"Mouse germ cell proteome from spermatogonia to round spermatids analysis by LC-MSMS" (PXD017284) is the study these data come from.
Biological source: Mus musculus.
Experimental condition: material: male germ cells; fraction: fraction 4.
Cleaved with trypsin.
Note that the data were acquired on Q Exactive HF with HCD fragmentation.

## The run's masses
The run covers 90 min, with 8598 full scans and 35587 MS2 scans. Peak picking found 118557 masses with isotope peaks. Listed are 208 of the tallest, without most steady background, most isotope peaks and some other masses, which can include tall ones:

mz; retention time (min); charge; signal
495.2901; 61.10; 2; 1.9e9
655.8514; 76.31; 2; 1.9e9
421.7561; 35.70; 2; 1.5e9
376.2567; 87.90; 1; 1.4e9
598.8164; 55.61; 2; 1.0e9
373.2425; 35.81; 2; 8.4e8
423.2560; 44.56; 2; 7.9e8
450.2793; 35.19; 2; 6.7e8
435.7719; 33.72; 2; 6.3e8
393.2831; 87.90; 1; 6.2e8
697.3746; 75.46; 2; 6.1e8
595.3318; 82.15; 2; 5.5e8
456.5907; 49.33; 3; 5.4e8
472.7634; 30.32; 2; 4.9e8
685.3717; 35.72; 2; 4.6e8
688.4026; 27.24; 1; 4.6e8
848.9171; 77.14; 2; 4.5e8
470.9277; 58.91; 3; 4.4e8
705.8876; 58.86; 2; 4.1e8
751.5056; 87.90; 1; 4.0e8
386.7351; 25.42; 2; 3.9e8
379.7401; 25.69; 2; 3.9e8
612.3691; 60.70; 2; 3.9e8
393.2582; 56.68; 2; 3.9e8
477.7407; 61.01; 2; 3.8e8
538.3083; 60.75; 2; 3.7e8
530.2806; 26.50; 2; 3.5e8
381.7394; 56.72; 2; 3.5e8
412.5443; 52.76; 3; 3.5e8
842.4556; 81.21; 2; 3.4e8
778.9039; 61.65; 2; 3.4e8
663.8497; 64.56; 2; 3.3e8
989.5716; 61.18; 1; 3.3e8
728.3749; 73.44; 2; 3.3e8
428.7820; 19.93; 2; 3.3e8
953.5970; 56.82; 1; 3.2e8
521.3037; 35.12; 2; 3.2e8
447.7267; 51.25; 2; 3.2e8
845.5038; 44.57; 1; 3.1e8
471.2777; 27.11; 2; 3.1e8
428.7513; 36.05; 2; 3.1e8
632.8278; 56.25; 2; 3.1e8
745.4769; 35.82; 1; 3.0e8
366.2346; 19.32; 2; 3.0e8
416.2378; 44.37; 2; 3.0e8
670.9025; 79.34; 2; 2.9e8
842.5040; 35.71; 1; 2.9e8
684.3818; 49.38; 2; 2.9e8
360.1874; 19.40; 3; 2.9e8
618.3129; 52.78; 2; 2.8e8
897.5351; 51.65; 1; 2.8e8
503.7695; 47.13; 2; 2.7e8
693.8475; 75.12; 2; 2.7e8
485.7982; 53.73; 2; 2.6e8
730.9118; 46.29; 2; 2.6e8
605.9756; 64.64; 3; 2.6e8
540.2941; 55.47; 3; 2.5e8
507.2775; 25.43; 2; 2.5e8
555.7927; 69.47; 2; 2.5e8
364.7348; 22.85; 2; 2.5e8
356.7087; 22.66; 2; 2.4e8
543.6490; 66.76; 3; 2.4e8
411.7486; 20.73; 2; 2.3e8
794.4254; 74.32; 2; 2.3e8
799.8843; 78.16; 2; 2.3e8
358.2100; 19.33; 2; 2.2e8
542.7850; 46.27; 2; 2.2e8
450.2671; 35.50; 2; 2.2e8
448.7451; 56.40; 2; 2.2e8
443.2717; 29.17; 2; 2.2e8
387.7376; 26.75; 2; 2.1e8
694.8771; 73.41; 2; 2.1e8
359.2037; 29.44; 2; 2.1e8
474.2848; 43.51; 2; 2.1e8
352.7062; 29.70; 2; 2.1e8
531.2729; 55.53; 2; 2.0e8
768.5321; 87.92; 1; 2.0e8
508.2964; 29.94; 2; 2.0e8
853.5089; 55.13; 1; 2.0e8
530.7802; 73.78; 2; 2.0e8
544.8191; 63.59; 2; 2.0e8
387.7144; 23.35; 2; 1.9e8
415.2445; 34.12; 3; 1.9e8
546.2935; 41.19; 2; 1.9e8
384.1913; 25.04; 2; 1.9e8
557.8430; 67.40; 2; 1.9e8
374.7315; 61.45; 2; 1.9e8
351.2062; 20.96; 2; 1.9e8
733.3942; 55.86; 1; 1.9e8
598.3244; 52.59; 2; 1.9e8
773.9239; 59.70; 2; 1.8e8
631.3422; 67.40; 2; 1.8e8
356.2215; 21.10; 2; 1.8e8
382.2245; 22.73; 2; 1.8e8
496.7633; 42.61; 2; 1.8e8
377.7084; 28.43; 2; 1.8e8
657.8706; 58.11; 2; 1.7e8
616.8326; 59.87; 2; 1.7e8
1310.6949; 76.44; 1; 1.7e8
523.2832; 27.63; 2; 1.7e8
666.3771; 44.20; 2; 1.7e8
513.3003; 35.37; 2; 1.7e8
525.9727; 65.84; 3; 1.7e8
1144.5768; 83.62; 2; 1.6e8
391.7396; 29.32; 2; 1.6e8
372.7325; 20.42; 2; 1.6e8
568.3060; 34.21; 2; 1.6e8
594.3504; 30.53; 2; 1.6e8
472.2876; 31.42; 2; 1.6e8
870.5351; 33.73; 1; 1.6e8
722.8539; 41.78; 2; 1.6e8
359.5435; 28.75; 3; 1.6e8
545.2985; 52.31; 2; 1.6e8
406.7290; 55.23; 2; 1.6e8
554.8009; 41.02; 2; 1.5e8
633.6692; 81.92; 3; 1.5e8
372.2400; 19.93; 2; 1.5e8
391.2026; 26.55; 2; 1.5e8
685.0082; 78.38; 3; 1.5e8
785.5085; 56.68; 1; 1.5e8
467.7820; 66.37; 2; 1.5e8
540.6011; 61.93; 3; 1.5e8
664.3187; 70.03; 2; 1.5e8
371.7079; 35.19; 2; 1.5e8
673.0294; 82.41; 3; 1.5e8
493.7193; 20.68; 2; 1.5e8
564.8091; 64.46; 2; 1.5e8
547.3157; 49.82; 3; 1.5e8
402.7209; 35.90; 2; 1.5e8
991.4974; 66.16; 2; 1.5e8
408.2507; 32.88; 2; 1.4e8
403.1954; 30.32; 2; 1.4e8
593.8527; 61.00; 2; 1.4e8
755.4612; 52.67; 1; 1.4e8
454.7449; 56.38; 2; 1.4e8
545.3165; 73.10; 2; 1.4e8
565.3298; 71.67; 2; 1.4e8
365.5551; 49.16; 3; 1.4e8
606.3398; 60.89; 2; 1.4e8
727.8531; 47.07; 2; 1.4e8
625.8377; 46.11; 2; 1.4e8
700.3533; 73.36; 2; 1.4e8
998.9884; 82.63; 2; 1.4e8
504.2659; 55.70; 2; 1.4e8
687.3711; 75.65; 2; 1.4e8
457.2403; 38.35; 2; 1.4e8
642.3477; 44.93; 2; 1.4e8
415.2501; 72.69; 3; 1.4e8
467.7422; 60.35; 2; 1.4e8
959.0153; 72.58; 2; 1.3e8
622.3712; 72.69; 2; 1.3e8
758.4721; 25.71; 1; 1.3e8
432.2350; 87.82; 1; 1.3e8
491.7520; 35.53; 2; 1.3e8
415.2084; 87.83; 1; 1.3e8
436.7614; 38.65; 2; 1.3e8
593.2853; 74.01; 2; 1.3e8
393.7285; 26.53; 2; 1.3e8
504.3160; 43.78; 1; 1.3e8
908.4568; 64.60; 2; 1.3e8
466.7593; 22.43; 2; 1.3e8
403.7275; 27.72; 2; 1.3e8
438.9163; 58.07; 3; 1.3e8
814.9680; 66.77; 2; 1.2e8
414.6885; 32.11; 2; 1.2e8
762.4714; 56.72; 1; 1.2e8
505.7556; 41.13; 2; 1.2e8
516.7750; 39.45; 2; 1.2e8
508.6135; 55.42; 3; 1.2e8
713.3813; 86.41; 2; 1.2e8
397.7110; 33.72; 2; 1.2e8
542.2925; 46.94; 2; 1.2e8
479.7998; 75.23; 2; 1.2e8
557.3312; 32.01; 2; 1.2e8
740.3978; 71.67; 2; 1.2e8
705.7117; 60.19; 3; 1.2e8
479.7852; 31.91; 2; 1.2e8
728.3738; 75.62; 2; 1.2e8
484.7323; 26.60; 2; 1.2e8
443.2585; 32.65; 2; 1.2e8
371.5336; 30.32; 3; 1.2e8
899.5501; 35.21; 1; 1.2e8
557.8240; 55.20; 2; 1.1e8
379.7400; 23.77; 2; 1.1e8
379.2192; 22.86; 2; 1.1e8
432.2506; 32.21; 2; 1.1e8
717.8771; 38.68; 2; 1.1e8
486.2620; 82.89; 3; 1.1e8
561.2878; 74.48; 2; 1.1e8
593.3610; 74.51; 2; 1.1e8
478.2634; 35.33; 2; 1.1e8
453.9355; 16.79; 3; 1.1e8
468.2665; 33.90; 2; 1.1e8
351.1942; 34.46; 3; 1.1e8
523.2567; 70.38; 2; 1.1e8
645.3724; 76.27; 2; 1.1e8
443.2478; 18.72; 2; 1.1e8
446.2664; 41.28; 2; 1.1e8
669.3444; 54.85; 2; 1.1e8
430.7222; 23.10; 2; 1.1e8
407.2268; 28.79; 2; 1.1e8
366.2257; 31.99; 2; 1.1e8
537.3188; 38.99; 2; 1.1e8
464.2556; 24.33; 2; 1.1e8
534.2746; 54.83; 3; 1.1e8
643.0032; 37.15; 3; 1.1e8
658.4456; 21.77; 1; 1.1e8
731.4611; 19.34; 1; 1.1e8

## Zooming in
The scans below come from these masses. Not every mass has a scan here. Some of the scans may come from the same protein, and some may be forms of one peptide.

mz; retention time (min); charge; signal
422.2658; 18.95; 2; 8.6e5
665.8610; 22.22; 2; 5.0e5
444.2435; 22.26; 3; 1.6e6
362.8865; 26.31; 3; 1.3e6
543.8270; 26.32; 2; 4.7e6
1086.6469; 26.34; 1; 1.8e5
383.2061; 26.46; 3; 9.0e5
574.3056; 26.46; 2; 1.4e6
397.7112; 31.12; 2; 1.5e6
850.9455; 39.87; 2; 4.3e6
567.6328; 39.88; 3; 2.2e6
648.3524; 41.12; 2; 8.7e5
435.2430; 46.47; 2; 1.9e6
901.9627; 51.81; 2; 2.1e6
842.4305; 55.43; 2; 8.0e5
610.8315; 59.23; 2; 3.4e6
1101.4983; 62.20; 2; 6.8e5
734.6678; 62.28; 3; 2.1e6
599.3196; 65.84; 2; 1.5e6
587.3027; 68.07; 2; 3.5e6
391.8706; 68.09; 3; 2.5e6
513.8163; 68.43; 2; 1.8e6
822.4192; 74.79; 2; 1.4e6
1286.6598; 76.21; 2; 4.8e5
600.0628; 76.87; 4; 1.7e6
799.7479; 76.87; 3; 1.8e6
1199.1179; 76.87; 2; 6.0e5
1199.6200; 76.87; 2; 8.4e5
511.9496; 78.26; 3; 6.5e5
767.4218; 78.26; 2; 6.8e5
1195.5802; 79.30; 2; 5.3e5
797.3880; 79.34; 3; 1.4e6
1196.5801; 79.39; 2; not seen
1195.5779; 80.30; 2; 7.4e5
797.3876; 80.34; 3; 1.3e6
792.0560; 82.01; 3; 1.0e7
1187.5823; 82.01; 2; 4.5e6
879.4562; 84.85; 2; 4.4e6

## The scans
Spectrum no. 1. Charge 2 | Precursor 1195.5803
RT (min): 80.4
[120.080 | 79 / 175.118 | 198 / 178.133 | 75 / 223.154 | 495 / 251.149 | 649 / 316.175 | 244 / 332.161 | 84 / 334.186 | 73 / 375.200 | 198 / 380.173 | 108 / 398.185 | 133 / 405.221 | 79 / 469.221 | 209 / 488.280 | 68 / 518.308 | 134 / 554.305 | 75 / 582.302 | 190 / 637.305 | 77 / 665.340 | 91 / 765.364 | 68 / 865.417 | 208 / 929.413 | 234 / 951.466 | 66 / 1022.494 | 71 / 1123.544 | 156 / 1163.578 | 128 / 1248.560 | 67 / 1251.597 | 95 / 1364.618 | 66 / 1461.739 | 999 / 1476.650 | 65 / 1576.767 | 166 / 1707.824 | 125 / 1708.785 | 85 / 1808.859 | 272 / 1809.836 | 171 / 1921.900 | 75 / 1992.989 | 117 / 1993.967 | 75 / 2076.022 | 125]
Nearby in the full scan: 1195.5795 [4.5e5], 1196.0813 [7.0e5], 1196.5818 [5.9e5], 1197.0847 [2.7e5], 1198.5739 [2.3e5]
Matched peaks: 120.080 is immonium F; 175.118 is y(1)+; 223.154 is a(2)+; 251.149 is b(2)+; 332.161 is int(LM(ox)A); 334.186 is b(3)-CH4SO+; 380.173 is b(3)-H2O+; 398.185 is b(3)+; 405.221 is b(4)-CH4SO+; 469.221 is b(4)+; 518.308 is b(5)-CH4SO+; 554.305 is a(5)+; 582.302 is b(5)+; 637.305 is y(4)+; 665.340 is b(6)-H2O+; 765.364 is y(5)+; 865.417 is b(8)-CH4SO+; 929.413 is b(8)+; 951.466 is y(7)+; 1022.494 is y(8)+; 1123.544 is y(9)+; 1163.578 is precursor-CH4SO++; 1251.597 is y(10)+; 1461.739 is y(12)+; 1576.767 is y(13)+; 1707.824 is y(14)+; 1808.859 is y(15)+; 1921.900 is b(17)-H2O+; 1992.989 is y(17)+; 2076.022 is y(18)-CH4SO+
ID: HLM(ox)ALTMDPLQTASVQWFER (confident, 99%)
From: Adenylosuccinate lyase (Adsl, P54822)

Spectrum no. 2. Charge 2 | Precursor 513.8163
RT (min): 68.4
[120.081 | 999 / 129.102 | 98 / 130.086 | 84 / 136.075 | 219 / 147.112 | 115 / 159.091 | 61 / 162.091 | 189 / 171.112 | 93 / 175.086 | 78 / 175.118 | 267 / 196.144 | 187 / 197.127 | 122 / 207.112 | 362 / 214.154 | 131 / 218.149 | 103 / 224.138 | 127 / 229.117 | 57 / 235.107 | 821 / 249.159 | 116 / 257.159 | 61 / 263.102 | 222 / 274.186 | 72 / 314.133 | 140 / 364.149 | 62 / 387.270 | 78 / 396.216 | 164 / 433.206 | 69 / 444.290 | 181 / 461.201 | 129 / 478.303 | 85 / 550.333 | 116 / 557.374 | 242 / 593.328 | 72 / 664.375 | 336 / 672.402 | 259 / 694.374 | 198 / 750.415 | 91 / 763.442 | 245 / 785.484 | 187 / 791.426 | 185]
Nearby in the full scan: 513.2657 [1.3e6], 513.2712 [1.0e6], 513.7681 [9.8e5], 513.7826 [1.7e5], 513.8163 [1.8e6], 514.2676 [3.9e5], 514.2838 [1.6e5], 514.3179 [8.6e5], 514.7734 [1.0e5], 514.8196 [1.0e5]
Matched peaks: 175.118 is y(1)+; 214.154 is a(2)+; 224.138 is b(2)-H2O+; 257.159 is y(2)-NH3+; 274.186 is y(2)+; 387.270 is y(3)+; 444.290 is y(4)+; 557.374 is y(5)+; 672.402 is y(6)+; 785.484 is y(7)+
ID: QLIDLGIVR (confident, 99%)
From: Predicted gene 45194 (Gm45194, A0A140LJG2)
Likely co-fragmented peptide: FSPTDFLAK, charge 2, m/z 513.26; its peaks: 147.112 is y(1)+; 218.149 is y(2)+; 235.107 is b(2)+; 433.206 is b(4)+; 478.303 is y(4)+; 593.328 is y(5)+; 694.374 is y(6)+; 791.426 is y(7)+

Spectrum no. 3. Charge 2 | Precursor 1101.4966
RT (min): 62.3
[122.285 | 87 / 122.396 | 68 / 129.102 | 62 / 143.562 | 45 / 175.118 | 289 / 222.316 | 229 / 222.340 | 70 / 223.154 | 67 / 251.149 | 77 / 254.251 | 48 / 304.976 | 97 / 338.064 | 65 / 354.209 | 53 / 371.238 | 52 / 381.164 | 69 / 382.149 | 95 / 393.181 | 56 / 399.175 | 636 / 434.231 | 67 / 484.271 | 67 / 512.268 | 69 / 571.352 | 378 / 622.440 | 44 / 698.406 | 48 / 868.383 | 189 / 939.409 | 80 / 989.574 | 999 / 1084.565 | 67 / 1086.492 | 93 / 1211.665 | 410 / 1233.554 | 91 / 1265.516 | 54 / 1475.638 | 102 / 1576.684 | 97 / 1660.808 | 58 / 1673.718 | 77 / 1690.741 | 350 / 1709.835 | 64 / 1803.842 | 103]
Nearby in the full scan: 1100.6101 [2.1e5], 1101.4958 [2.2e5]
Matched peaks: 175.118 is y(1)+; 223.154 is int(HL-CO); 251.149 is int(HL); 381.164 is b(3)-H2O+; 382.149 is b(3)-NH3+; 399.175 is b(3)+; 434.231 is y(4)+; 512.268 is b(4)+; 868.383 is y(8)+; 939.409 is y(9)+; 1086.492 is y(10)+; 1233.554 is y(11)+; 1475.638 is y(13)+; 1576.684 is y(14)+; 1673.718 is y(15)-NH3+; 1690.741 is y(15)+; 1803.842 is y(16)+
ID: FNHLNTNQFFASSMEGTTR (confident, 99%)
From: DNA damage-binding protein 2 (Ddb2, Q99J79)

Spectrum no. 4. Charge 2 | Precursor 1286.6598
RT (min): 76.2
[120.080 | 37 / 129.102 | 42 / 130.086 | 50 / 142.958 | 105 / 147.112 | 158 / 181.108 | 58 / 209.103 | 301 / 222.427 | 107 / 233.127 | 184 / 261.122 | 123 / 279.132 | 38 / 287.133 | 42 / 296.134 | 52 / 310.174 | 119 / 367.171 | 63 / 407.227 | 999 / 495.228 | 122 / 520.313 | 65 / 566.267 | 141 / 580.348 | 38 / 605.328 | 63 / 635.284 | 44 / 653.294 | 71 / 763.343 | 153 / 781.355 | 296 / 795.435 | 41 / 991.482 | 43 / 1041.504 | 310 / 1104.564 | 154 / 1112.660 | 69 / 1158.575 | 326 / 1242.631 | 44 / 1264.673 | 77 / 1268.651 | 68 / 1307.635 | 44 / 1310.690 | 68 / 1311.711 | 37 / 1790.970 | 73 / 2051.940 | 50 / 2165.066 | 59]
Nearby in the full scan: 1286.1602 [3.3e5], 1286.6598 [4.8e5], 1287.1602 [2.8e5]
Matched peaks: 120.080 is immonium F; 129.102 is y(1)-H2O+; 130.086 is y(1)-NH3+; 147.112 is y(1)+; 181.108 is a(2)+; 209.103 is b(2)+; 233.127 is int(PY-CO); 261.122 is int(PY); 287.133 is int(SAQ); 296.134 is b(3)+; 310.174 is y(2)+; 367.171 is b(4)+; 407.227 is y(3)+; 495.228 is b(5)+; 520.313 is y(4)+; 566.267 is b(6)+; 635.284 is b(7)-H2O+; 653.294 is b(7)+; 763.343 is b(8)-H2O+; 781.355 is b(8)+; 795.435 is y(6)+; 991.482 is b(10)+; 1104.564 is b(11)+; 1790.970 is y(15)+; 2165.066 is b(20)+
ID: HASAQASQPLLQQSTLDQFIPYK picked at isotope +1 (confident, 99%)
From: DNA helicase MCM8 (Mcm8, Q9CWV1)

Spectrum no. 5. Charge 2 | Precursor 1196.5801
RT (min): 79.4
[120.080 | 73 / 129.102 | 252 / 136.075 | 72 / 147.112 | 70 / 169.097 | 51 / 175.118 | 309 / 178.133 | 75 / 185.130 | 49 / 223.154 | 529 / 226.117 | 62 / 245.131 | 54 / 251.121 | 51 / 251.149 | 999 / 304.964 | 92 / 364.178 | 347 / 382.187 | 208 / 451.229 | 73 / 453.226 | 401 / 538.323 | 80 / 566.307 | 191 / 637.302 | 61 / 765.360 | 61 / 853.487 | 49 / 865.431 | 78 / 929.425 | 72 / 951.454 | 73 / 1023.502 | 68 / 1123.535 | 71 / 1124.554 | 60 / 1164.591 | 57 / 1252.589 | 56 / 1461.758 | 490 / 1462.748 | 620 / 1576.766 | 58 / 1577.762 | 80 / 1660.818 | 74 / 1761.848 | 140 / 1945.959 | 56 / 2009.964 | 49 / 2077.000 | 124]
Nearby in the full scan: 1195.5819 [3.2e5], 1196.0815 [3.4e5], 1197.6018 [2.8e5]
Matched peaks: 120.080 is immonium F; 175.118 is y(1)+; 223.154 is a(2)+; 245.131 is int(LM); 251.149 is b(2)+; 364.178 is b(3)-H2O+; 382.187 is b(3)+; 451.229 is y(3)+; 453.226 is b(4)+; 566.307 is b(5)+; 637.302 is y(4)+; 765.360 is y(5)+; 929.425 is b(8)+; 951.454 is y(7)+; 1123.535 is y(9)+; 1461.758 is y(12)+; 1576.766 is y(13)+; 1577.762 is y(13)+ isotope
ID: HLMALTM(ox)DPLQTASVQWFER picked at isotope +2 (fairly confident, 95%)
From: Adenylosuccinate lyase (Adsl, P54822)

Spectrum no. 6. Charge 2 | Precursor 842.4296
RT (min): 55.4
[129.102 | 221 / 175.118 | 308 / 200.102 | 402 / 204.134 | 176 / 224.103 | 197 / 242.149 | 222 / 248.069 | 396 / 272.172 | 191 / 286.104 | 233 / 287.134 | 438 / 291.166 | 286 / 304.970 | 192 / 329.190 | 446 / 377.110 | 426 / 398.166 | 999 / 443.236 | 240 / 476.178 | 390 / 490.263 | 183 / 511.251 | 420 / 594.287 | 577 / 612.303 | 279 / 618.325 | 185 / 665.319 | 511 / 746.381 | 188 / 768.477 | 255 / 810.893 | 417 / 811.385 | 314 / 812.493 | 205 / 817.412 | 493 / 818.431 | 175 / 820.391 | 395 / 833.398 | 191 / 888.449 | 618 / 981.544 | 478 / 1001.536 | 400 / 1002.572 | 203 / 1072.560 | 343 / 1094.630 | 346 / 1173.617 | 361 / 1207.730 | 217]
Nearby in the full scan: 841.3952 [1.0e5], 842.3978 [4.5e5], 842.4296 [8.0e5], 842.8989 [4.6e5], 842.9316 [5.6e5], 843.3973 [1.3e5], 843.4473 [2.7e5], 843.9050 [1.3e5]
Matched peaks: 129.102 is y(1)-H2O+; 200.102 is int(AQ); 204.134 is y(2)+; 242.149 is int(QL); 287.134 is int(SAQ); 291.166 is y(3)+; 398.166 is b(4)+; 490.263 is y(5)+; 511.251 is b(5)+; 594.287 is b(6)-H2O+; 612.303 is b(6)+; 618.325 is y(6)+; 665.319 is b(7)-H2O+; 746.381 is y(7)+; 817.412 is y(8)+; 888.449 is y(9)+; 1001.536 is y(10)+; 1072.560 is y(11)+; 1173.617 is y(12)+
ID: (pyro)-QSAQLTALAAQQQASGK (confident, 99%)
From: Synapse-associated protein 1 (Syap1, Q9D5V6)

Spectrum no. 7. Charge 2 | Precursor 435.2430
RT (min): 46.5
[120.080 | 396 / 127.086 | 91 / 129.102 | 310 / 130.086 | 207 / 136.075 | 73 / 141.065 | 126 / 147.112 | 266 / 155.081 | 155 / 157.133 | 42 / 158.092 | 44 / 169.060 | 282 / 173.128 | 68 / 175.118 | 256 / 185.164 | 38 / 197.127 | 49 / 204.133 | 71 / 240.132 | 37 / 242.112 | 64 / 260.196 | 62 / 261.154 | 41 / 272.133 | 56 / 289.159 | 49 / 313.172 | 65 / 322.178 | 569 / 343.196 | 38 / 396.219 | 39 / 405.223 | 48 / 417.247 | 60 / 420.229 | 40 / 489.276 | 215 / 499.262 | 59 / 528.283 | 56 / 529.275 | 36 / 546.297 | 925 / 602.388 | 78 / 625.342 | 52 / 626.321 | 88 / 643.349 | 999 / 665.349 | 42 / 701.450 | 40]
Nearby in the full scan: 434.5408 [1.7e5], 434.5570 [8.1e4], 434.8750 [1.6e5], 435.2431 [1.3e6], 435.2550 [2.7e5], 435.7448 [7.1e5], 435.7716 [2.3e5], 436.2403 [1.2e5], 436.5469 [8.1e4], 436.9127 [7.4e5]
Matched peaks: 127.086 is int(PG-CO); 155.081 is int(PG); 158.092 is y(1)-NH3+; 175.118 is y(1)+; 242.112 is int(PGS); 272.133 is y(2)-NH3+; 289.159 is y(2)+; 313.172 is y(6)-H2O++; 322.178 is y(6)++; 489.276 is y(4)+; 528.283 is y(5)-H2O+; 529.275 is y(5)-NH3+; 546.297 is y(5)+; 625.342 is y(6)-H2O+; 626.321 is y(6)-NH3+; 643.349 is y(6)+
ID: (ac)-ALPGSLNR (confident, 99%)
From: tRNA (guanine(10)-N(2))-methyltransferase TRMT11 (Trmt11, Q9CWH5)

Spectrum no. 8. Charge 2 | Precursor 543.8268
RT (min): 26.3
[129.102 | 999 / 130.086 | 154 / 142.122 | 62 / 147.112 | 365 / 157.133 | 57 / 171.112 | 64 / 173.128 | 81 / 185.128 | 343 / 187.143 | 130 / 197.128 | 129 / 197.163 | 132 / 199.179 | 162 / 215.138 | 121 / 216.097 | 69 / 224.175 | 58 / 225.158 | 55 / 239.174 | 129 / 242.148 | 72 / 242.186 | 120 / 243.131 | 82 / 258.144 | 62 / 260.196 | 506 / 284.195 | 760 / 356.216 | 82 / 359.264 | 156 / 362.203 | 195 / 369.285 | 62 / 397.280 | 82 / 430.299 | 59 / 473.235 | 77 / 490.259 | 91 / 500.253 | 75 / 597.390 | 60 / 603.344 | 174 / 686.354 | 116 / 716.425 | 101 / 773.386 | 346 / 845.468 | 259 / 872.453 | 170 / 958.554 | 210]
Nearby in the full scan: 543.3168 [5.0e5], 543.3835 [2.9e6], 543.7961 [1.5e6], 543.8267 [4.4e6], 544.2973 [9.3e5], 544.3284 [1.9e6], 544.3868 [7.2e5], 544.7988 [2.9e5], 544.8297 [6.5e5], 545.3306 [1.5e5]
Matched peaks: 129.102 is y(1)-H2O+; 130.086 is y(1)-NH3+; 147.112 is y(1)+; 224.175 is b(2)-H2O+; 225.158 is b(2)-NH3+; 242.186 is b(2)+; 258.144 is y(2)-NH3+; 356.216 is int(LEI); 362.203 is y(3)+; 473.235 is y(4)-NH3+; 490.259 is y(4)+; 597.390 is b(5)+; 603.344 is y(5)+; 716.425 is y(6)+; 845.468 is y(7)+; 958.554 is y(8)+
ID: KLEIIQSQK (confident, 99%)
From: Tyrosine-protein phosphatase non-receptor type 6 (Ptpn6, P29351)

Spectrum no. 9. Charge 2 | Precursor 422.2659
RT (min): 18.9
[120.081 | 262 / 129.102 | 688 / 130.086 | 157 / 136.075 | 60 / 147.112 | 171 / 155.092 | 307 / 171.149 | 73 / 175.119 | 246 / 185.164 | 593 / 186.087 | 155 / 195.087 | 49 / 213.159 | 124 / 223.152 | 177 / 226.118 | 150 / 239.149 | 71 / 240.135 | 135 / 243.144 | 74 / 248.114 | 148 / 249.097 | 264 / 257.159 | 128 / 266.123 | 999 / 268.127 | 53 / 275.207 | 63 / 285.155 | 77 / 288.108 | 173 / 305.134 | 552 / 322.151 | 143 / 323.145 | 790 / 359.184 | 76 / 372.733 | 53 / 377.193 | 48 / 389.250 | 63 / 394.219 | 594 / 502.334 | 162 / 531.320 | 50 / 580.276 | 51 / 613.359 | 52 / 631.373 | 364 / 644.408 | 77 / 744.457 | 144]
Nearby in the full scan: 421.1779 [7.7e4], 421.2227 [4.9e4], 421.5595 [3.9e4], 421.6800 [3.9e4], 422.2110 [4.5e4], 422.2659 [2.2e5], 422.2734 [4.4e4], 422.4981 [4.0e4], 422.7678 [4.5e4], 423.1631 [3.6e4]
Matched peaks: 129.102 is y(1)-H2O+; 130.086 is y(1)-NH3+; 147.112 is y(1)+; 185.164 is a(2)+; 213.159 is b(2)+; 275.207 is y(2)+; 372.733 is y(6)++; 389.250 is y(3)+; 502.334 is y(4)+; 613.359 is y(5)-H2O+; 631.373 is y(5)+; 744.457 is y(6)+
ID: VLELNKK (confident, 99%)
From: Tyrosine-protein phosphatase non-receptor type 6 (Ptpn6, P29351)

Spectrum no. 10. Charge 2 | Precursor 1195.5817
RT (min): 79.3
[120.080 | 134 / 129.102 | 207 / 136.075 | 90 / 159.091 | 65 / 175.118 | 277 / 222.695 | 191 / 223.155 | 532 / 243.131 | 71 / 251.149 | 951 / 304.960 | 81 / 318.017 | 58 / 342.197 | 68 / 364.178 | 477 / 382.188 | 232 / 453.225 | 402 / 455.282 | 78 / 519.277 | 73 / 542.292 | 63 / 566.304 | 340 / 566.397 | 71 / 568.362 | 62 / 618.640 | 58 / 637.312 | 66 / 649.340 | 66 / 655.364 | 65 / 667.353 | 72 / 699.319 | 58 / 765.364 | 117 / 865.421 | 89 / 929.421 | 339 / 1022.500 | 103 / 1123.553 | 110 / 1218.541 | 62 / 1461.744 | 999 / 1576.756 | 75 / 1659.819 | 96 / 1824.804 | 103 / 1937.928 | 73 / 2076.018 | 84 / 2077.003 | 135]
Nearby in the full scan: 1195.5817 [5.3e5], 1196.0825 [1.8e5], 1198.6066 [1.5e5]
Same precursor as scan 1. A modification may sit on another residue here, which would move the fragments between the two sites. Recurring here: that scan's b(8)+, y(1)+, y(4)+, y(5)+, y(8)+, y(9)+, y(12)+ and y(13)+.
Matched peaks: 120.080 is immonium F; 159.091 is immonium W; 175.118 is y(1)+; 223.155 is a(2)+; 251.149 is b(2)+; 364.178 is b(3)-H2O+; 382.188 is b(3)+; 453.225 is b(4)+; 566.304 is b(5)+; 637.312 is y(4)+; 649.340 is b(6)-H2O+; 667.353 is b(6)+; 765.364 is y(5)+; 865.421 is b(8)-CH4SO+; 929.421 is b(8)+; 1022.500 is y(8)+; 1123.553 is y(9)+; 1461.744 is y(12)+; 1576.756 is y(13)+; 1937.928 is y(16)+; 2076.018 is y(18)-CH4SO+
ID: HLMALTM(ox)DPLQTASVQWFER (confident, 99%)
From: Adenylosuccinate lyase (Adsl, P54822)

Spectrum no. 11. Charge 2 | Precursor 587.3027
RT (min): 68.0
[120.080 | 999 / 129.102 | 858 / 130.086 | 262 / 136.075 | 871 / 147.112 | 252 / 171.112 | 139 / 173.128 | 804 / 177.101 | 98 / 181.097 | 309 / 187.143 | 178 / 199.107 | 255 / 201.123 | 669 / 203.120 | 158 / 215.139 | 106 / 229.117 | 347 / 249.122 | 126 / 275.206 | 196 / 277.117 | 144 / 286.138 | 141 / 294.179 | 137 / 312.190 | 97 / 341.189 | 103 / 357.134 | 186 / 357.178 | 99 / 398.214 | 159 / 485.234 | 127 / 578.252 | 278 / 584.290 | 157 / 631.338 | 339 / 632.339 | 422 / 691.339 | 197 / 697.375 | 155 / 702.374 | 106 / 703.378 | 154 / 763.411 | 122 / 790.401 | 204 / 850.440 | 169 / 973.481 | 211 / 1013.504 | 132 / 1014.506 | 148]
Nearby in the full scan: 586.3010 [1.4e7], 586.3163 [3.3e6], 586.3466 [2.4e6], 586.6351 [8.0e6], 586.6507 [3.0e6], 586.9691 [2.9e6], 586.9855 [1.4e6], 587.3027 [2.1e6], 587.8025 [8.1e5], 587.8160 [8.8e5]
Matched peaks: 120.080 is immonium F; 129.102 is y(1)-H2O+; 130.086 is y(1)-NH3+; 147.112 is y(1)+; 173.128 is a(2)+; 201.123 is b(2)+; 341.189 is y(3)+; 398.214 is y(4)+; 584.290 is y(5)+; 697.375 is y(6)+; 973.481 is y(8)+
ID: SIFELWGHGK (confident, 99%)
From: tRNA (guanine(10)-N(2))-methyltransferase TRMT11 (Trmt11, Q9CWH5)

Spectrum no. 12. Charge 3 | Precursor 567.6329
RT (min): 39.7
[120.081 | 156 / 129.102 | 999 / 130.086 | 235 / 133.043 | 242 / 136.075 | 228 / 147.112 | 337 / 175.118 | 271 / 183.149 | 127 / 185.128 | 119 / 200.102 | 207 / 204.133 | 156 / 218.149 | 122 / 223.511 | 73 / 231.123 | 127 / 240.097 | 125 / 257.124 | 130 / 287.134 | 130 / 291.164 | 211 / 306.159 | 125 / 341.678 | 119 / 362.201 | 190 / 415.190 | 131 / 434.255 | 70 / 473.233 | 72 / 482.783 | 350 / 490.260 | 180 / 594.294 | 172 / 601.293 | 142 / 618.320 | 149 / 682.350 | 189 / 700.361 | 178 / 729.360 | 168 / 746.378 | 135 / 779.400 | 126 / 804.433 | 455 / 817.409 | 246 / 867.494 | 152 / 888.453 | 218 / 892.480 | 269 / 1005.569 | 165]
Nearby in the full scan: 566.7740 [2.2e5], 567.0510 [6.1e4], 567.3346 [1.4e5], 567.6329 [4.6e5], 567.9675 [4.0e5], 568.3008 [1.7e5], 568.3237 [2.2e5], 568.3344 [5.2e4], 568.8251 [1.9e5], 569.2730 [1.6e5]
Compared with scan 6, the neutral mass is about 17.03 Da heavier. Recurring here: scan 6's y(2)+, y(3)+, y(5)+, y(6)+, y(7)+, y(8)+ and y(9)+. Moved by the same mass: that scan's b(4)+ to 415.190.
Matched peaks: 129.102 is y(1)-H2O+; 130.086 is y(1)-NH3+; 147.112 is y(1)+; 204.133 is y(2)+; 287.134 is b(3)+; 291.164 is y(3)+; 362.201 is y(4)+; 415.190 is b(4)+; 473.233 is y(5)-NH3+; 490.260 is y(5)+; 601.293 is y(6)-NH3+; 618.320 is y(6)+; 682.350 is b(7)-H2O+; 700.361 is b(7)+; 729.360 is y(7)-NH3+; 746.378 is y(7)+; 817.409 is y(8)+; 888.453 is y(9)+
ID: QSAQLTALAAQQQASGK (confident, 99%)
From: Synapse-associated protein 1 (Syap1, Q9D5V6)

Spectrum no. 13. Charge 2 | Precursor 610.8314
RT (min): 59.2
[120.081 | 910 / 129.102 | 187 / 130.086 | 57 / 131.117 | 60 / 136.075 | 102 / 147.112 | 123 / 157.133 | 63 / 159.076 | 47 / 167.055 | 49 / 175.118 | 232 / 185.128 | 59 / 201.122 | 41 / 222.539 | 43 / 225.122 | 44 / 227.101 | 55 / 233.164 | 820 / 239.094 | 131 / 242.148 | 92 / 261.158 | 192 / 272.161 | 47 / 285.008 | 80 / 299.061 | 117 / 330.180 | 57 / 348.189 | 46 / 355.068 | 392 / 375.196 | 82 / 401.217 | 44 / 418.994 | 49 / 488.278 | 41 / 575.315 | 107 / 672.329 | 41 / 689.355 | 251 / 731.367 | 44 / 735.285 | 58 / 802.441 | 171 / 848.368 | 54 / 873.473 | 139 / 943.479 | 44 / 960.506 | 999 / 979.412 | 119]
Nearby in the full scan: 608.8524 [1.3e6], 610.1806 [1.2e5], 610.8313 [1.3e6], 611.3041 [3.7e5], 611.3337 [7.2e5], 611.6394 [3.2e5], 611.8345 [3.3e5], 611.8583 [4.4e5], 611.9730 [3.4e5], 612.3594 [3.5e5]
Matched peaks: 120.081 is immonium F; 157.133 is int(AL-CO); 159.076 is int(SA); 175.118 is y(1)+; 185.128 is int(AL); 201.122 is int(IS); 233.164 is a(2)+; 261.158 is b(2)+; 272.161 is int(ISA); 330.180 is b(3)-H2O+; 348.189 is b(3)+; 375.196 is y(3)+; 401.217 is b(4)-H2O+; 488.278 is y(4)+; 575.315 is y(5)+; 672.329 is y(6)-NH3+; 689.355 is y(6)+; 802.441 is y(7)+; 873.473 is y(8)+; 943.479 is y(9)-NH3+; 960.506 is y(9)+
ID: FISALNSIAER (confident, 99%)
From: DNA helicase MCM8 (Mcm8, Q9CWV1)

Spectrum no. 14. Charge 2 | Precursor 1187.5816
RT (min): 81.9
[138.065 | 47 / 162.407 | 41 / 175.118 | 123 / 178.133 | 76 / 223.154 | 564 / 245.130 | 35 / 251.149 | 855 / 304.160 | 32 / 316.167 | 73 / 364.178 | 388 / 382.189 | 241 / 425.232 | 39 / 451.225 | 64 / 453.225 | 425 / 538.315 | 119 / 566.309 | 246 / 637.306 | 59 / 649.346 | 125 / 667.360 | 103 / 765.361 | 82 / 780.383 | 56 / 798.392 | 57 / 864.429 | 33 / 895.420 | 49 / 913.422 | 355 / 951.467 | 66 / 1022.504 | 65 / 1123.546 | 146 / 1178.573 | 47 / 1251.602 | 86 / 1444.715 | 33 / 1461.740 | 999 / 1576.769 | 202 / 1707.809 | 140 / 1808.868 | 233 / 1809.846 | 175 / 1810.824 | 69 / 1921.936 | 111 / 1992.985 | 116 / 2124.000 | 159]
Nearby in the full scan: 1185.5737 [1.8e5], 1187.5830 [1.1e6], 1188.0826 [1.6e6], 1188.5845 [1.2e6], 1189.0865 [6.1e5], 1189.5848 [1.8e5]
Against scan 1, this peptide measures about 16.00 Da lighter. The peaks in common include that scan's y(5)+, y(7)+, y(8)+, y(12)+, y(13)+, y(14)+, y(15)+ and y(17)+. Moved by the same mass: scan 1's b(3)+ to 382.189, b(4)+ to 453.225, b(5)+ to 566.309, b(8)+ to 913.422.
Matched peaks: 175.118 is y(1)+; 223.154 is a(2)+; 245.130 is int(LM); 251.149 is b(2)+; 304.160 is y(2)+; 316.167 is int(LMA); 364.178 is b(3)-H2O+; 382.189 is b(3)+; 425.232 is a(4)+; 451.225 is y(3)+; 453.225 is b(4)+; 538.315 is a(5)+; 566.309 is b(5)+; 637.306 is y(4)+; 649.346 is b(6)-H2O+; 667.360 is b(6)+; 765.361 is y(5)+; 780.383 is b(7)-H2O+; 798.392 is b(7)+; 864.429 is y(6)+; 895.420 is b(8)-H2O+; 913.422 is b(8)+; 951.467 is y(7)+; 1022.504 is y(8)+; 1123.546 is b(10)+; 1178.573 is precursor-H2O++; 1251.602 is b(11)+; 1444.715 is y(12)-NH3+; 1461.740 is y(12)+; 1576.769 is y(13)+; 1707.809 is y(14)+; 1808.868 is y(15)+; 1921.936 is y(16)+; 1992.985 is y(17)+; 2124.000 is y(18)+
ID: HLMALTMDPLQTASVQWFER (confident, 99%)
From: Adenylosuccinate lyase (Adsl, P54822)

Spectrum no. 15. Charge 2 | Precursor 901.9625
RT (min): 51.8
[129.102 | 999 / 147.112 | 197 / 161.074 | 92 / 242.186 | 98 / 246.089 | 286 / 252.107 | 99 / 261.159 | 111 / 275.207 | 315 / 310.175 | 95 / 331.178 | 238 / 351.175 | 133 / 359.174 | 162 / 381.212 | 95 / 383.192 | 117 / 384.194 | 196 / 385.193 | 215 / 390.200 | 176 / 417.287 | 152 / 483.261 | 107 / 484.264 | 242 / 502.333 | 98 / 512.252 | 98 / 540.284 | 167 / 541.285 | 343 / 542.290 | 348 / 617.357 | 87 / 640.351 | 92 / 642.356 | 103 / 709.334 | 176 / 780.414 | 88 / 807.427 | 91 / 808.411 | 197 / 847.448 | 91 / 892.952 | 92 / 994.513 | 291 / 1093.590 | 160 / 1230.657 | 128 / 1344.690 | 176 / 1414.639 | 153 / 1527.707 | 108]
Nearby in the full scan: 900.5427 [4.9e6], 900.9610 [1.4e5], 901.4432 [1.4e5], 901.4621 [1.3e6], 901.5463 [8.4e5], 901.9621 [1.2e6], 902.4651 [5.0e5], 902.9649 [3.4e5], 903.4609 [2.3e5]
Matched peaks: 129.102 is y(1)-H2O+; 147.112 is y(1)+; 161.074 is a(2)+; 242.186 is int(LK); 246.089 is b(3)+; 252.107 is int(NH); 275.207 is y(2)+; 331.178 is a(4)+; 351.175 is int(VNH); 359.174 is b(4)+; 502.333 is y(4)+; 617.357 is y(5)+; 709.334 is b(7)+; 780.414 is a(8)+; 807.427 is y(14)++; 808.411 is b(8)+; 847.448 is y(7)+; 892.952 is precursor-NH3++; 994.513 is y(8)+; 1093.590 is y(9)+; 1230.657 is y(10)+; 1344.690 is y(11)+; 1414.639 is b(13)+; 1527.707 is b(14)+
ID: GMGLVNHVFTEDNLKK picked at isotope +1 (confident, 99%)
From: Amidophosphoribosyltransferase (Ppat, Q8CIH9)

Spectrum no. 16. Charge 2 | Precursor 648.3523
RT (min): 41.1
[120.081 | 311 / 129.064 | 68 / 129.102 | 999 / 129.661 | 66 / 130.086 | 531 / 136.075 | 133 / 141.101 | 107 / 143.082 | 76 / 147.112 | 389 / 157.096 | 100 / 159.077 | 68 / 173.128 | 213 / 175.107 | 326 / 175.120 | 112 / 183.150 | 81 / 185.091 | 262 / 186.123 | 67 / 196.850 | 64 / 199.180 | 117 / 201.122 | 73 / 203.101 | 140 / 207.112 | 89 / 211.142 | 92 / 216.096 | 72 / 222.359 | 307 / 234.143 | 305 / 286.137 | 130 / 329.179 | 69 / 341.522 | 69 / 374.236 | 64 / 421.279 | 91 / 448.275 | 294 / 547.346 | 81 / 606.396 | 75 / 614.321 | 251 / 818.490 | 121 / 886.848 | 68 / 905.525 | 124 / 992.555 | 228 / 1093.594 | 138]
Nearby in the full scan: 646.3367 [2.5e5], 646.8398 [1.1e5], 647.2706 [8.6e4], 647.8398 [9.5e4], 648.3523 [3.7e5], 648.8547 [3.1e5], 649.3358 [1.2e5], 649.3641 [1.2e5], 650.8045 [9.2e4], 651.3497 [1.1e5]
Matched peaks: 129.102 is y(1)-H2O+; 130.086 is y(1)-NH3+; 147.112 is y(1)+; 173.128 is int(TV-CO); 175.107 is a(2)+; 185.091 is b(2)-H2O+; 201.122 is int(TV); 203.101 is b(2)+; 234.143 is y(2)+; 286.137 is b(3)-H2O+; 448.275 is y(4)+; 547.346 is y(5)+; 818.490 is y(8)+; 905.525 is y(9)+; 992.555 is y(10)+; 1093.594 is y(11)+
ID: TTTSSGLTVTLSK (confident, 99%)
From: DNA helicase MCM8 (Mcm8, Q9CWV1)

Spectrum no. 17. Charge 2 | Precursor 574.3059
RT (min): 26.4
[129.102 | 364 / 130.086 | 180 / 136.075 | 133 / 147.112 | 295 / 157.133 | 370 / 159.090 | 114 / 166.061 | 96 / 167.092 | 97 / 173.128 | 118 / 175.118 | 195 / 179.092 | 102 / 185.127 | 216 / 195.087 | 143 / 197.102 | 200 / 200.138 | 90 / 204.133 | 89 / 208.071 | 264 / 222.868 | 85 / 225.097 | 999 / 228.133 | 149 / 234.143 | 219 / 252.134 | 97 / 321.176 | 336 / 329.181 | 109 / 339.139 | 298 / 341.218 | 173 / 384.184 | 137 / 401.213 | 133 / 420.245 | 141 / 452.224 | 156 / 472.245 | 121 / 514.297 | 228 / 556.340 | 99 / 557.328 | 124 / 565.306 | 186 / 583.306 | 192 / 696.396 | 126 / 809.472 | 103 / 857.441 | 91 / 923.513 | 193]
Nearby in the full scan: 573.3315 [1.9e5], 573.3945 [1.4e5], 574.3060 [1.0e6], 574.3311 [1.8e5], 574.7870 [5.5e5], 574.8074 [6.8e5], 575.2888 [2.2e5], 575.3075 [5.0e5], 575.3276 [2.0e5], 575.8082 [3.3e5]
Matched peaks: 129.102 is y(1)-H2O+; 130.086 is y(1)-NH3+; 136.075 is immonium Y; 147.112 is y(1)+; 197.102 is a(2)+; 200.138 is int(NI-CO); 225.097 is b(2)+; 228.133 is int(NI); 234.143 is y(2)+; 321.176 is y(3)+; 339.139 is b(3)+; 341.218 is int(NII); 420.245 is y(4)+; 452.224 is b(4)+; 565.306 is b(5)+; 583.306 is y(5)+; 696.396 is y(6)+; 809.472 is y(7)+; 923.513 is y(8)+
ID: SHNIIYVSSK (confident, 99%)
From: Protein Spindly (Spdl1, Q923A2)

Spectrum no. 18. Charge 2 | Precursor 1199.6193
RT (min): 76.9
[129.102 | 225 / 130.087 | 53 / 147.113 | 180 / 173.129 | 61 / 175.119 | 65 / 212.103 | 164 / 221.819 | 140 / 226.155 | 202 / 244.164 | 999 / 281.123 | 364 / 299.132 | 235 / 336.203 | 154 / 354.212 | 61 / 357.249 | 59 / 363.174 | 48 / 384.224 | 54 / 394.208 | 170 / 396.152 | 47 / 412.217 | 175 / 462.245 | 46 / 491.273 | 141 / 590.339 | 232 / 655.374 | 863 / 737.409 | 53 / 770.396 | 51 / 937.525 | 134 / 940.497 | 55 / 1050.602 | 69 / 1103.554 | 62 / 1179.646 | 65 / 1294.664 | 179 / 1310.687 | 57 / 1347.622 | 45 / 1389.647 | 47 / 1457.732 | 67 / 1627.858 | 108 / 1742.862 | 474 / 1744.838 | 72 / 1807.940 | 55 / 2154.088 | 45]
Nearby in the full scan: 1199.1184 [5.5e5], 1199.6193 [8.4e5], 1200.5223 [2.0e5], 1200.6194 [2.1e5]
Matched peaks: 129.102 is y(1)-H2O+; 130.087 is y(1)-NH3+; 147.113 is y(1)+; 212.103 is int(PN); 226.155 is b(2)+; 244.164 is y(2)+; 281.123 is int(PNS-H2O); 299.132 is int(PNS); 336.203 is b(3)-H2O+; 354.212 is b(3)+; 357.249 is y(3)+; 363.174 is int(PQH); 412.217 is int(PNSI); 462.245 is int(PQHV); 491.273 is b(4)+; 590.339 is b(5)+; 655.374 is y(6)+; 737.409 is b(6)+; 770.396 is y(7)+; 937.525 is b(8)+; 940.497 is y(9)+; 1050.602 is b(9)+; 1103.554 is y(10)+; 1179.646 is b(10)+; 1294.664 is b(11)+; 1347.622 is y(12)+; 1457.732 is b(12)+; 1627.858 is b(14)+; 1742.862 is b(15)+; 1807.940 is y(16)+; 2154.088 is b(19)+
ID: KPQHVFSILEDYGLDPNSIPK picked at isotope +1 (confident, 98%)
From: tRNA (guanine(10)-N(2))-methyltransferase TRMT11 (Trmt11, Q9CWH5)

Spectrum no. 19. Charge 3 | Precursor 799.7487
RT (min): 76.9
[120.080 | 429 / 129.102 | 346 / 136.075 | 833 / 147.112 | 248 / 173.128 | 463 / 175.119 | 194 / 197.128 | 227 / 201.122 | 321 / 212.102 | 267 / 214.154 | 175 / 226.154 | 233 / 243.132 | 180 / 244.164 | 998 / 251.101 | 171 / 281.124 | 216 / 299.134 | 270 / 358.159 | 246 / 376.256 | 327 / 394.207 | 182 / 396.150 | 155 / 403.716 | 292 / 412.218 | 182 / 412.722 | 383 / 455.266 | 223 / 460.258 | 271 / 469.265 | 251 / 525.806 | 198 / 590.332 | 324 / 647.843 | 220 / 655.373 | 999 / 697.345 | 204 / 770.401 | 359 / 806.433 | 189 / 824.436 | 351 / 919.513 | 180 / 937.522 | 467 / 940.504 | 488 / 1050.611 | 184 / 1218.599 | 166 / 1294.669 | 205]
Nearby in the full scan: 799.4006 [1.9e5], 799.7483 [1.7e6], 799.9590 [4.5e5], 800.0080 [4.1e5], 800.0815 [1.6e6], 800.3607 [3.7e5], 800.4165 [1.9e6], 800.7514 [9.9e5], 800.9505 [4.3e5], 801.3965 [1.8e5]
Matched peaks: 120.080 is immonium F; 129.102 is y(1)-H2O+; 136.075 is immonium Y; 147.112 is y(1)+; 173.128 is int(SI-CO); 201.122 is int(SI); 212.102 is int(PN); 226.154 is b(2)+; 243.132 is int(LE); 244.164 is y(2)+; 281.124 is int(PNS-H2O); 299.134 is int(PNS); 358.159 is int(LED); 403.716 is b(7)-H2O++; 412.218 is int(PNSI); 412.722 is b(7)++; 460.258 is b(8)-H2O++; 469.265 is b(8)++; 525.806 is b(9)++; 590.332 is b(5)+; 647.843 is b(11)++; 655.373 is y(6)+; 770.401 is y(7)+; 806.433 is b(7)-H2O+; 824.436 is b(7)+; 919.513 is b(8)-H2O+; 937.522 is b(8)+; 940.504 is y(9)+; 1050.611 is b(9)+; 1218.599 is y(11)+; 1294.669 is b(11)+
ID: KPQHVFSILEDYGLDPNSIPK (confident, 99%)
From: tRNA (guanine(10)-N(2))-methyltransferase TRMT11 (Trmt11, Q9CWH5)

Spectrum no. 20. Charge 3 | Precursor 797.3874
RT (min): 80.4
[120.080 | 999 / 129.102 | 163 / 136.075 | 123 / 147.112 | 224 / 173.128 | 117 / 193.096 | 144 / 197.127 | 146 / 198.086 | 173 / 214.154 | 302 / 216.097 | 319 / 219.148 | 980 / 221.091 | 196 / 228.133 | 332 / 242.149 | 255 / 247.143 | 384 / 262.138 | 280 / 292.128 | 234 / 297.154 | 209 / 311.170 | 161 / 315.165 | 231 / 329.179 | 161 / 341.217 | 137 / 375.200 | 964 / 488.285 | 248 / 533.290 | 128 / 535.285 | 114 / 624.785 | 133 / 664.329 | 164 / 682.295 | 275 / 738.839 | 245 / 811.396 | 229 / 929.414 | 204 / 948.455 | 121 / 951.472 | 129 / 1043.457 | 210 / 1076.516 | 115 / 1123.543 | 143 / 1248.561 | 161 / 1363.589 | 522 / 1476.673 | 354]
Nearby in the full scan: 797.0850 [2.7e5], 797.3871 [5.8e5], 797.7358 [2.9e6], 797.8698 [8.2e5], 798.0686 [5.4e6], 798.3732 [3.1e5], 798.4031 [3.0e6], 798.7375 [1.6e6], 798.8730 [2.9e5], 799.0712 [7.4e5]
Matched peaks: 120.080 is immonium F; 929.414 is b(8)+; 951.472 is y(7)+; 1123.543 is y(9)+
ID: HLMALTM(ox)DPLQTASVQWFER (doubtful, 35%) or HLM(ox)ALTMDPLQTASVQWFER (doubtful, 25%)
Localization is not certain.
From: Adenylosuccinate lyase (Adsl, P54822), if the peptide is right

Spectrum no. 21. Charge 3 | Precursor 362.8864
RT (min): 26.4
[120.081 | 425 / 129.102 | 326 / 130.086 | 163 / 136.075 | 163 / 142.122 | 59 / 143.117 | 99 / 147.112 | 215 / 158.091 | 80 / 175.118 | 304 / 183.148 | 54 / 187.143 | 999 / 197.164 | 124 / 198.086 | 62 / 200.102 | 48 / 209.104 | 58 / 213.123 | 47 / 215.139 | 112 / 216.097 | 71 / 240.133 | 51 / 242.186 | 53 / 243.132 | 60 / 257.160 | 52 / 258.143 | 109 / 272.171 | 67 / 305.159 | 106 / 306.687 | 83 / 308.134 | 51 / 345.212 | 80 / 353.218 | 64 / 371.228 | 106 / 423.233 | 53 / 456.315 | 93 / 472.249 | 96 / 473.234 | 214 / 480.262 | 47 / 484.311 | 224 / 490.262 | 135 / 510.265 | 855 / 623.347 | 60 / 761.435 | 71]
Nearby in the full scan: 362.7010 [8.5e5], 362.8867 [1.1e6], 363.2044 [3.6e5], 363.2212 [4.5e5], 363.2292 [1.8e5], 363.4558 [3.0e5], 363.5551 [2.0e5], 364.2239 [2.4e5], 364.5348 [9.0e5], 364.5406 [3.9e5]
The same neutral mass as scan 8, at another charge and at about the same time. The peaks in common include scan 8's b(2)+, y(1)+ and y(4)+.
Matched peaks: 129.102 is y(1)-H2O+; 130.086 is y(1)-NH3+; 147.112 is y(1)+; 242.186 is b(2)+; 257.160 is y(2)-H2O+; 258.143 is y(2)-NH3+; 353.218 is b(3)-H2O+; 371.228 is b(3)+; 456.315 is a(4)+; 472.249 is y(4)-H2O+; 473.234 is y(4)-NH3+; 484.311 is b(4)+; 490.262 is y(4)+
ID: KLEIIQSQK (confident, 99%)
From: Tyrosine-protein phosphatase non-receptor type 6 (Ptpn6, P29351)

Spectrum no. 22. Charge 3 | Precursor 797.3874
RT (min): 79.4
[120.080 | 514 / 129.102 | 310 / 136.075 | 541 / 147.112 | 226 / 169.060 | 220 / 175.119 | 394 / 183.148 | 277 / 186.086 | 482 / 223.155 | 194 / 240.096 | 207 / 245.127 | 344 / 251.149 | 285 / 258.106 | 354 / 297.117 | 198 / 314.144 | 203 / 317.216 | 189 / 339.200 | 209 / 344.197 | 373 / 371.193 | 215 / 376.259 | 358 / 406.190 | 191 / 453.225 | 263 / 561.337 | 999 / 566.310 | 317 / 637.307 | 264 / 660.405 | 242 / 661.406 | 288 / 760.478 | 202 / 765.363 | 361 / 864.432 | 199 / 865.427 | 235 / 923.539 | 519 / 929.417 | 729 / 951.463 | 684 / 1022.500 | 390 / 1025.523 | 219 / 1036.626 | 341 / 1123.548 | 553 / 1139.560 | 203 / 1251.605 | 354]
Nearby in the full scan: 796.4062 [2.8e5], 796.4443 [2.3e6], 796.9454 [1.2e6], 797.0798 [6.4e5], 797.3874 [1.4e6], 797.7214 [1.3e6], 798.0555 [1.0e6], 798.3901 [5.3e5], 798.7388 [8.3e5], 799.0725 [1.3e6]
The same neutral mass as scan 1, in a different charge state. A modification may sit on another residue here, which would move the fragments between the two sites. Recurring here: scan 1's b(8)+, y(1)+, y(4)+, y(5)+, y(7)+, y(8)+, y(9)+ and y(10)+.
Matched peaks: 120.080 is immonium F; 175.119 is y(1)+; 223.155 is a(2)+; 251.149 is b(2)+; 339.200 is int(PLQ); 453.225 is b(4)+; 566.310 is b(5)+; 637.307 is y(4)+; 765.363 is y(5)+; 864.432 is y(6)+; 929.417 is b(8)+; 951.463 is y(7)+; 1022.500 is y(8)+; 1123.548 is y(9)+; 1139.560 is b(10)+; 1251.605 is y(10)+
ID: HLMALTM(ox)DPLQTASVQWFER (confident, 99%)
From: Adenylosuccinate lyase (Adsl, P54822)

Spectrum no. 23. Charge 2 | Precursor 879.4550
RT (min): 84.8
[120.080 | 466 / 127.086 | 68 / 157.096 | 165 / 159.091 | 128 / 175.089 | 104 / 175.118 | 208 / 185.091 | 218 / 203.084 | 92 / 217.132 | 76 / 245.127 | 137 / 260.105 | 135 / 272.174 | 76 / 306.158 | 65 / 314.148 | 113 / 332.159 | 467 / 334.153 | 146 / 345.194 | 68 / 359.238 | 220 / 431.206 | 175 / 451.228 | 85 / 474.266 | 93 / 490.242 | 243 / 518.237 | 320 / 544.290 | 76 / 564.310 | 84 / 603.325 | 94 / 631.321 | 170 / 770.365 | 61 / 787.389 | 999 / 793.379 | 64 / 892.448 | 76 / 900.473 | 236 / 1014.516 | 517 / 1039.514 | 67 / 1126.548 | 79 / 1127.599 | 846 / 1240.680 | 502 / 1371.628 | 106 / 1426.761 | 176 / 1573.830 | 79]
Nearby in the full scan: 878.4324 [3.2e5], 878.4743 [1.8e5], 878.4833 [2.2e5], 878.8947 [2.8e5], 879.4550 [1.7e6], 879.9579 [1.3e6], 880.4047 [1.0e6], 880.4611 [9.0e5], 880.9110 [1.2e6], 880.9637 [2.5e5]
Matched peaks: 120.080 is immonium F; 157.096 is a(2)+; 159.091 is immonium W; 175.118 is y(1)+; 185.091 is b(2)+; 217.132 is int(PF-CO); 245.127 is int(PF); 306.158 is int(FW-CO); 314.148 is b(3)-H2O+; 332.159 is b(3)+; 334.153 is int(FW); 359.238 is y(3)+; 431.206 is int(PFW); 474.266 is y(4)+; 490.242 is a(4)+; 518.237 is b(4)+; 544.290 is int(PFWI); 603.325 is a(5)+; 631.321 is b(5)+; 770.365 is y(7)-NH3+; 787.389 is y(7)+; 900.473 is y(8)+; 1014.516 is y(9)+; 1127.599 is y(10)+; 1240.680 is y(11)+; 1426.761 is y(12)+; 1573.830 is y(13)+
ID: SPFWILNIPSEDIAR (fairly confident, 90%)
From: tRNA (guanine(10)-N(2))-methyltransferase TRMT11 (Trmt11, Q9CWH5)

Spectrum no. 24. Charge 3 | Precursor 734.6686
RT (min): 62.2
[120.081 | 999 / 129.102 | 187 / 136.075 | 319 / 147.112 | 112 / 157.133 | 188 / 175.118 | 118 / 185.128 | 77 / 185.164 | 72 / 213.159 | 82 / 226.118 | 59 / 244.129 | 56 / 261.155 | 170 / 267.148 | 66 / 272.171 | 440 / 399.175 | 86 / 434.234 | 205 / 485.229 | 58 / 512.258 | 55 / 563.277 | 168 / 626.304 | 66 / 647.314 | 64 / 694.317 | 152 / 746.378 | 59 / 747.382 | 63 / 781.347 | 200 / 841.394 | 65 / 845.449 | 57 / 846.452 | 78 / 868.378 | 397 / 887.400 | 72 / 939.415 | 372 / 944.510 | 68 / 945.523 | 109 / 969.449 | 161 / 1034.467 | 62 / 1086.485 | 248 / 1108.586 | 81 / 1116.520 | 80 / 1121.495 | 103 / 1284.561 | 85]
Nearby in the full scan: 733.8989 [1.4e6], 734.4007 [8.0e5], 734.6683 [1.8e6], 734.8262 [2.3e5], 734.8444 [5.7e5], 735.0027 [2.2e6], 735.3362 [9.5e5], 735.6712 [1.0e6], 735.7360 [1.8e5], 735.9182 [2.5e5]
The same neutral mass as scan 3, in a different charge state and at about the same time. Recurring here: scan 3's b(3)+, b(4)+, y(1)+, y(4)+, y(8)+, y(9)+ and y(10)+.
Matched peaks: 120.081 is immonium F; 175.118 is y(1)+; 399.175 is b(3)+; 434.234 is y(4)+; 485.229 is b(8)++; 512.258 is b(4)+; 563.277 is y(5)+; 626.304 is b(5)+; 694.317 is y(6)+; 781.347 is y(7)+; 841.394 is b(7)+; 868.378 is y(8)+; 939.415 is y(9)+; 969.449 is b(8)+; 1086.485 is y(10)+; 1116.520 is b(9)+
ID: FNHLNTNQFFASSMEGTTR (confident, 99%)
From: DNA damage-binding protein 2 (Ddb2, Q99J79)

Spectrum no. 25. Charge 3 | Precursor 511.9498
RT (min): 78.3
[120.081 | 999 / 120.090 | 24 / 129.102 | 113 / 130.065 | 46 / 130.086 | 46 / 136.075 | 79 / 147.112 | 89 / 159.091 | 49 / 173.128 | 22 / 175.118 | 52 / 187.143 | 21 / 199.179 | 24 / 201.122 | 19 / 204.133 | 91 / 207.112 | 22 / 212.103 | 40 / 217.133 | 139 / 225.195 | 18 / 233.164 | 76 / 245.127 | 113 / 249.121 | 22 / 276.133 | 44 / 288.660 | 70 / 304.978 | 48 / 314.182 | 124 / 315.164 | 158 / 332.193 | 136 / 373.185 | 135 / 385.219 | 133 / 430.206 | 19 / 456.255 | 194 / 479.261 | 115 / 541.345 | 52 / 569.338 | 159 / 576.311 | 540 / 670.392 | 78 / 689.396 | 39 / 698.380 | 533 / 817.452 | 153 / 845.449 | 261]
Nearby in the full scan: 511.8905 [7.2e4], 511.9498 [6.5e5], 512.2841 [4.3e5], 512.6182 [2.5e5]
Matched peaks: 120.081 is immonium F; 129.102 is y(1)-H2O+; 130.086 is y(1)-NH3+; 147.112 is y(1)+; 204.133 is y(2)+; 217.133 is int(PF-CO); 245.127 is int(PF); 276.133 is int(FQ); 288.660 is y(5)++; 314.182 is y(3)-H2O+; 315.164 is y(3)-NH3+; 332.193 is y(3)+; 373.185 is int(PFQ); 385.219 is b(3)+; 430.206 is int(PFQG); 456.255 is b(4)+; 479.261 is y(4)+; 541.345 is a(5)+; 569.338 is b(5)+; 576.311 is y(5)+; 689.396 is y(6)+; 698.380 is b(6)+; 817.452 is a(7)+; 845.449 is b(7)+
ID: RIDALEFLPFQGK (confident, 99%)
From: tRNA (guanine(10)-N(2))-methyltransferase TRMT11 (Trmt11, Q9CWH5)

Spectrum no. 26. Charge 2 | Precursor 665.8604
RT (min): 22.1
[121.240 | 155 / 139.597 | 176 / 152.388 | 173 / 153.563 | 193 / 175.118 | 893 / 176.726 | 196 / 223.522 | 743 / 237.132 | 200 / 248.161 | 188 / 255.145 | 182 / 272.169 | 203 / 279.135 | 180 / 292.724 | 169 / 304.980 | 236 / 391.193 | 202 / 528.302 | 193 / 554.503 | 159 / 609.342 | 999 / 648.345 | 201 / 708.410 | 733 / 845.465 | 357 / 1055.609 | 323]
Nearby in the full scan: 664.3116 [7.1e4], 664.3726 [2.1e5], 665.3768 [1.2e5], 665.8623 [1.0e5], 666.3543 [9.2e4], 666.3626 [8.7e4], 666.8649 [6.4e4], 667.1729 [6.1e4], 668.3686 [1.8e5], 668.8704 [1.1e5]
Matched peaks: 175.118 is y(1)+; 237.132 is int(HV); 255.145 is y(2)-NH3+; 272.169 is y(2)+; 528.302 is y(9)++; 609.342 is y(5)+; 708.410 is y(6)+; 845.465 is y(7)+; 1055.609 is y(9)+
ID: SSTPLHVHTVPR (confident, 99%)
From: Transcription factor ETV6 (Etv6, P97360)

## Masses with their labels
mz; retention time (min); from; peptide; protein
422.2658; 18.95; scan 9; VLELNKK; Ptpn6
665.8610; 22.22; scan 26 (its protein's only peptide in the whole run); SSTPLHVHTVPR; Etv6 (rests on one peptide)
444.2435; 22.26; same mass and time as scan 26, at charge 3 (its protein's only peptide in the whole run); SSTPLHVHTVPR; Etv6 (rests on one peptide)
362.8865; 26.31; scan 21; KLEIIQSQK; Ptpn6
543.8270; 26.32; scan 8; KLEIIQSQK; Ptpn6
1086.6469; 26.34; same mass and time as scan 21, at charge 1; KLEIIQSQK; Ptpn6
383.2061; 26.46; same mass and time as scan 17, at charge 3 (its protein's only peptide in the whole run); SHNIIYVSSK; Spdl1 (rests on one peptide)
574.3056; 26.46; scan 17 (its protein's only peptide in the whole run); SHNIIYVSSK; Spdl1 (rests on one peptide)
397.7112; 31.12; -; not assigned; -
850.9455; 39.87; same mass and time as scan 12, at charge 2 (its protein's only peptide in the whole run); QSAQLTALAAQQQASGK; Syap1 (rests on one peptide)
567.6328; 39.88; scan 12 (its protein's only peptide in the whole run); QSAQLTALAAQQQASGK; Syap1 (rests on one peptide)
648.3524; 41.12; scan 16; TTTSSGLTVTLSK; Mcm8
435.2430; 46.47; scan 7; (ac)-ALPGSLNR; Trmt11
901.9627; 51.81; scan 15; GMGLVNHVFTEDNLKK picked at isotope +1; Ppat
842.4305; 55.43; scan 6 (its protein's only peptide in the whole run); (pyro)-QSAQLTALAAQQQASGK; Syap1 (rests on one peptide)
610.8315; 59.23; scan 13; FISALNSIAER; Mcm8
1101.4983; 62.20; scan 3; FNHLNTNQFFASSMEGTTR; Ddb2
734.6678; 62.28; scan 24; FNHLNTNQFFASSMEGTTR; Ddb2
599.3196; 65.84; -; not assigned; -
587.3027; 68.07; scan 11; SIFELWGHGK; Trmt11
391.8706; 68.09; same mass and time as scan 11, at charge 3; SIFELWGHGK; Trmt11
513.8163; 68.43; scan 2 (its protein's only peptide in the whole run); QLIDLGIVR; Predicted gene 45194 (A0A140LJG2) (rests on one peptide)
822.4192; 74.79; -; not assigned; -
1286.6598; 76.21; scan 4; HASAQASQPLLQQSTLDQFIPYK picked at isotope +1; Mcm8
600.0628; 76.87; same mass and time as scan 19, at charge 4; KPQHVFSILEDYGLDPNSIPK; Trmt11
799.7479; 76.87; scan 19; KPQHVFSILEDYGLDPNSIPK; Trmt11
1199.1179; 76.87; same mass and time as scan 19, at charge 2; KPQHVFSILEDYGLDPNSIPK; Trmt11
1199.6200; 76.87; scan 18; KPQHVFSILEDYGLDPNSIPK picked at isotope +1; Trmt11
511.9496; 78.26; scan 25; RIDALEFLPFQGK; Trmt11
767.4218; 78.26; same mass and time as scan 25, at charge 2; RIDALEFLPFQGK; Trmt11
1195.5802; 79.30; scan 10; HLMALTM(ox)DPLQTASVQWFER; Adsl
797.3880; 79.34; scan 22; HLMALTM(ox)DPLQTASVQWFER; Adsl
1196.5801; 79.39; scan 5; HLMALTM(ox)DPLQTASVQWFER picked at isotope +2; Adsl
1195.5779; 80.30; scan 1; HLM(ox)ALTMDPLQTASVQWFER; Adsl
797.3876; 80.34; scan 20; HLMALTM(ox)DPLQTASVQWFER (only a guess); Adsl, if the peptide is right
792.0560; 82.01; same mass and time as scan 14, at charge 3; HLMALTMDPLQTASVQWFER; Adsl
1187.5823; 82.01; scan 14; HLMALTMDPLQTASVQWFER; Adsl
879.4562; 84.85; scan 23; SPFWILNIPSEDIAR; Trmt11

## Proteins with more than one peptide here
- Scans 4, 13 and 16: 3 peptides of DNA helicase MCM8 (Mcm8, Q9CWV1). These scans cover residues 47-69, 474-486 and 772-782 of its 833 residues.
- Scans 7, 11, 18, 19, 23 and 25: 5 peptides of tRNA (guanine(10)-N(2))-methyltransferase TRMT11 (Trmt11, Q9CWH5). These scans cover residues 2-9, 47-61, 72-81, 127-139 and 144-164 of its 460 residues.
- Scans 8, 9 and 21: 2 peptides of Tyrosine-protein phosphatase non-receptor type 6 (Ptpn6, P29351). These scans cover residues 227-233 and 522-530 of its 595 residues.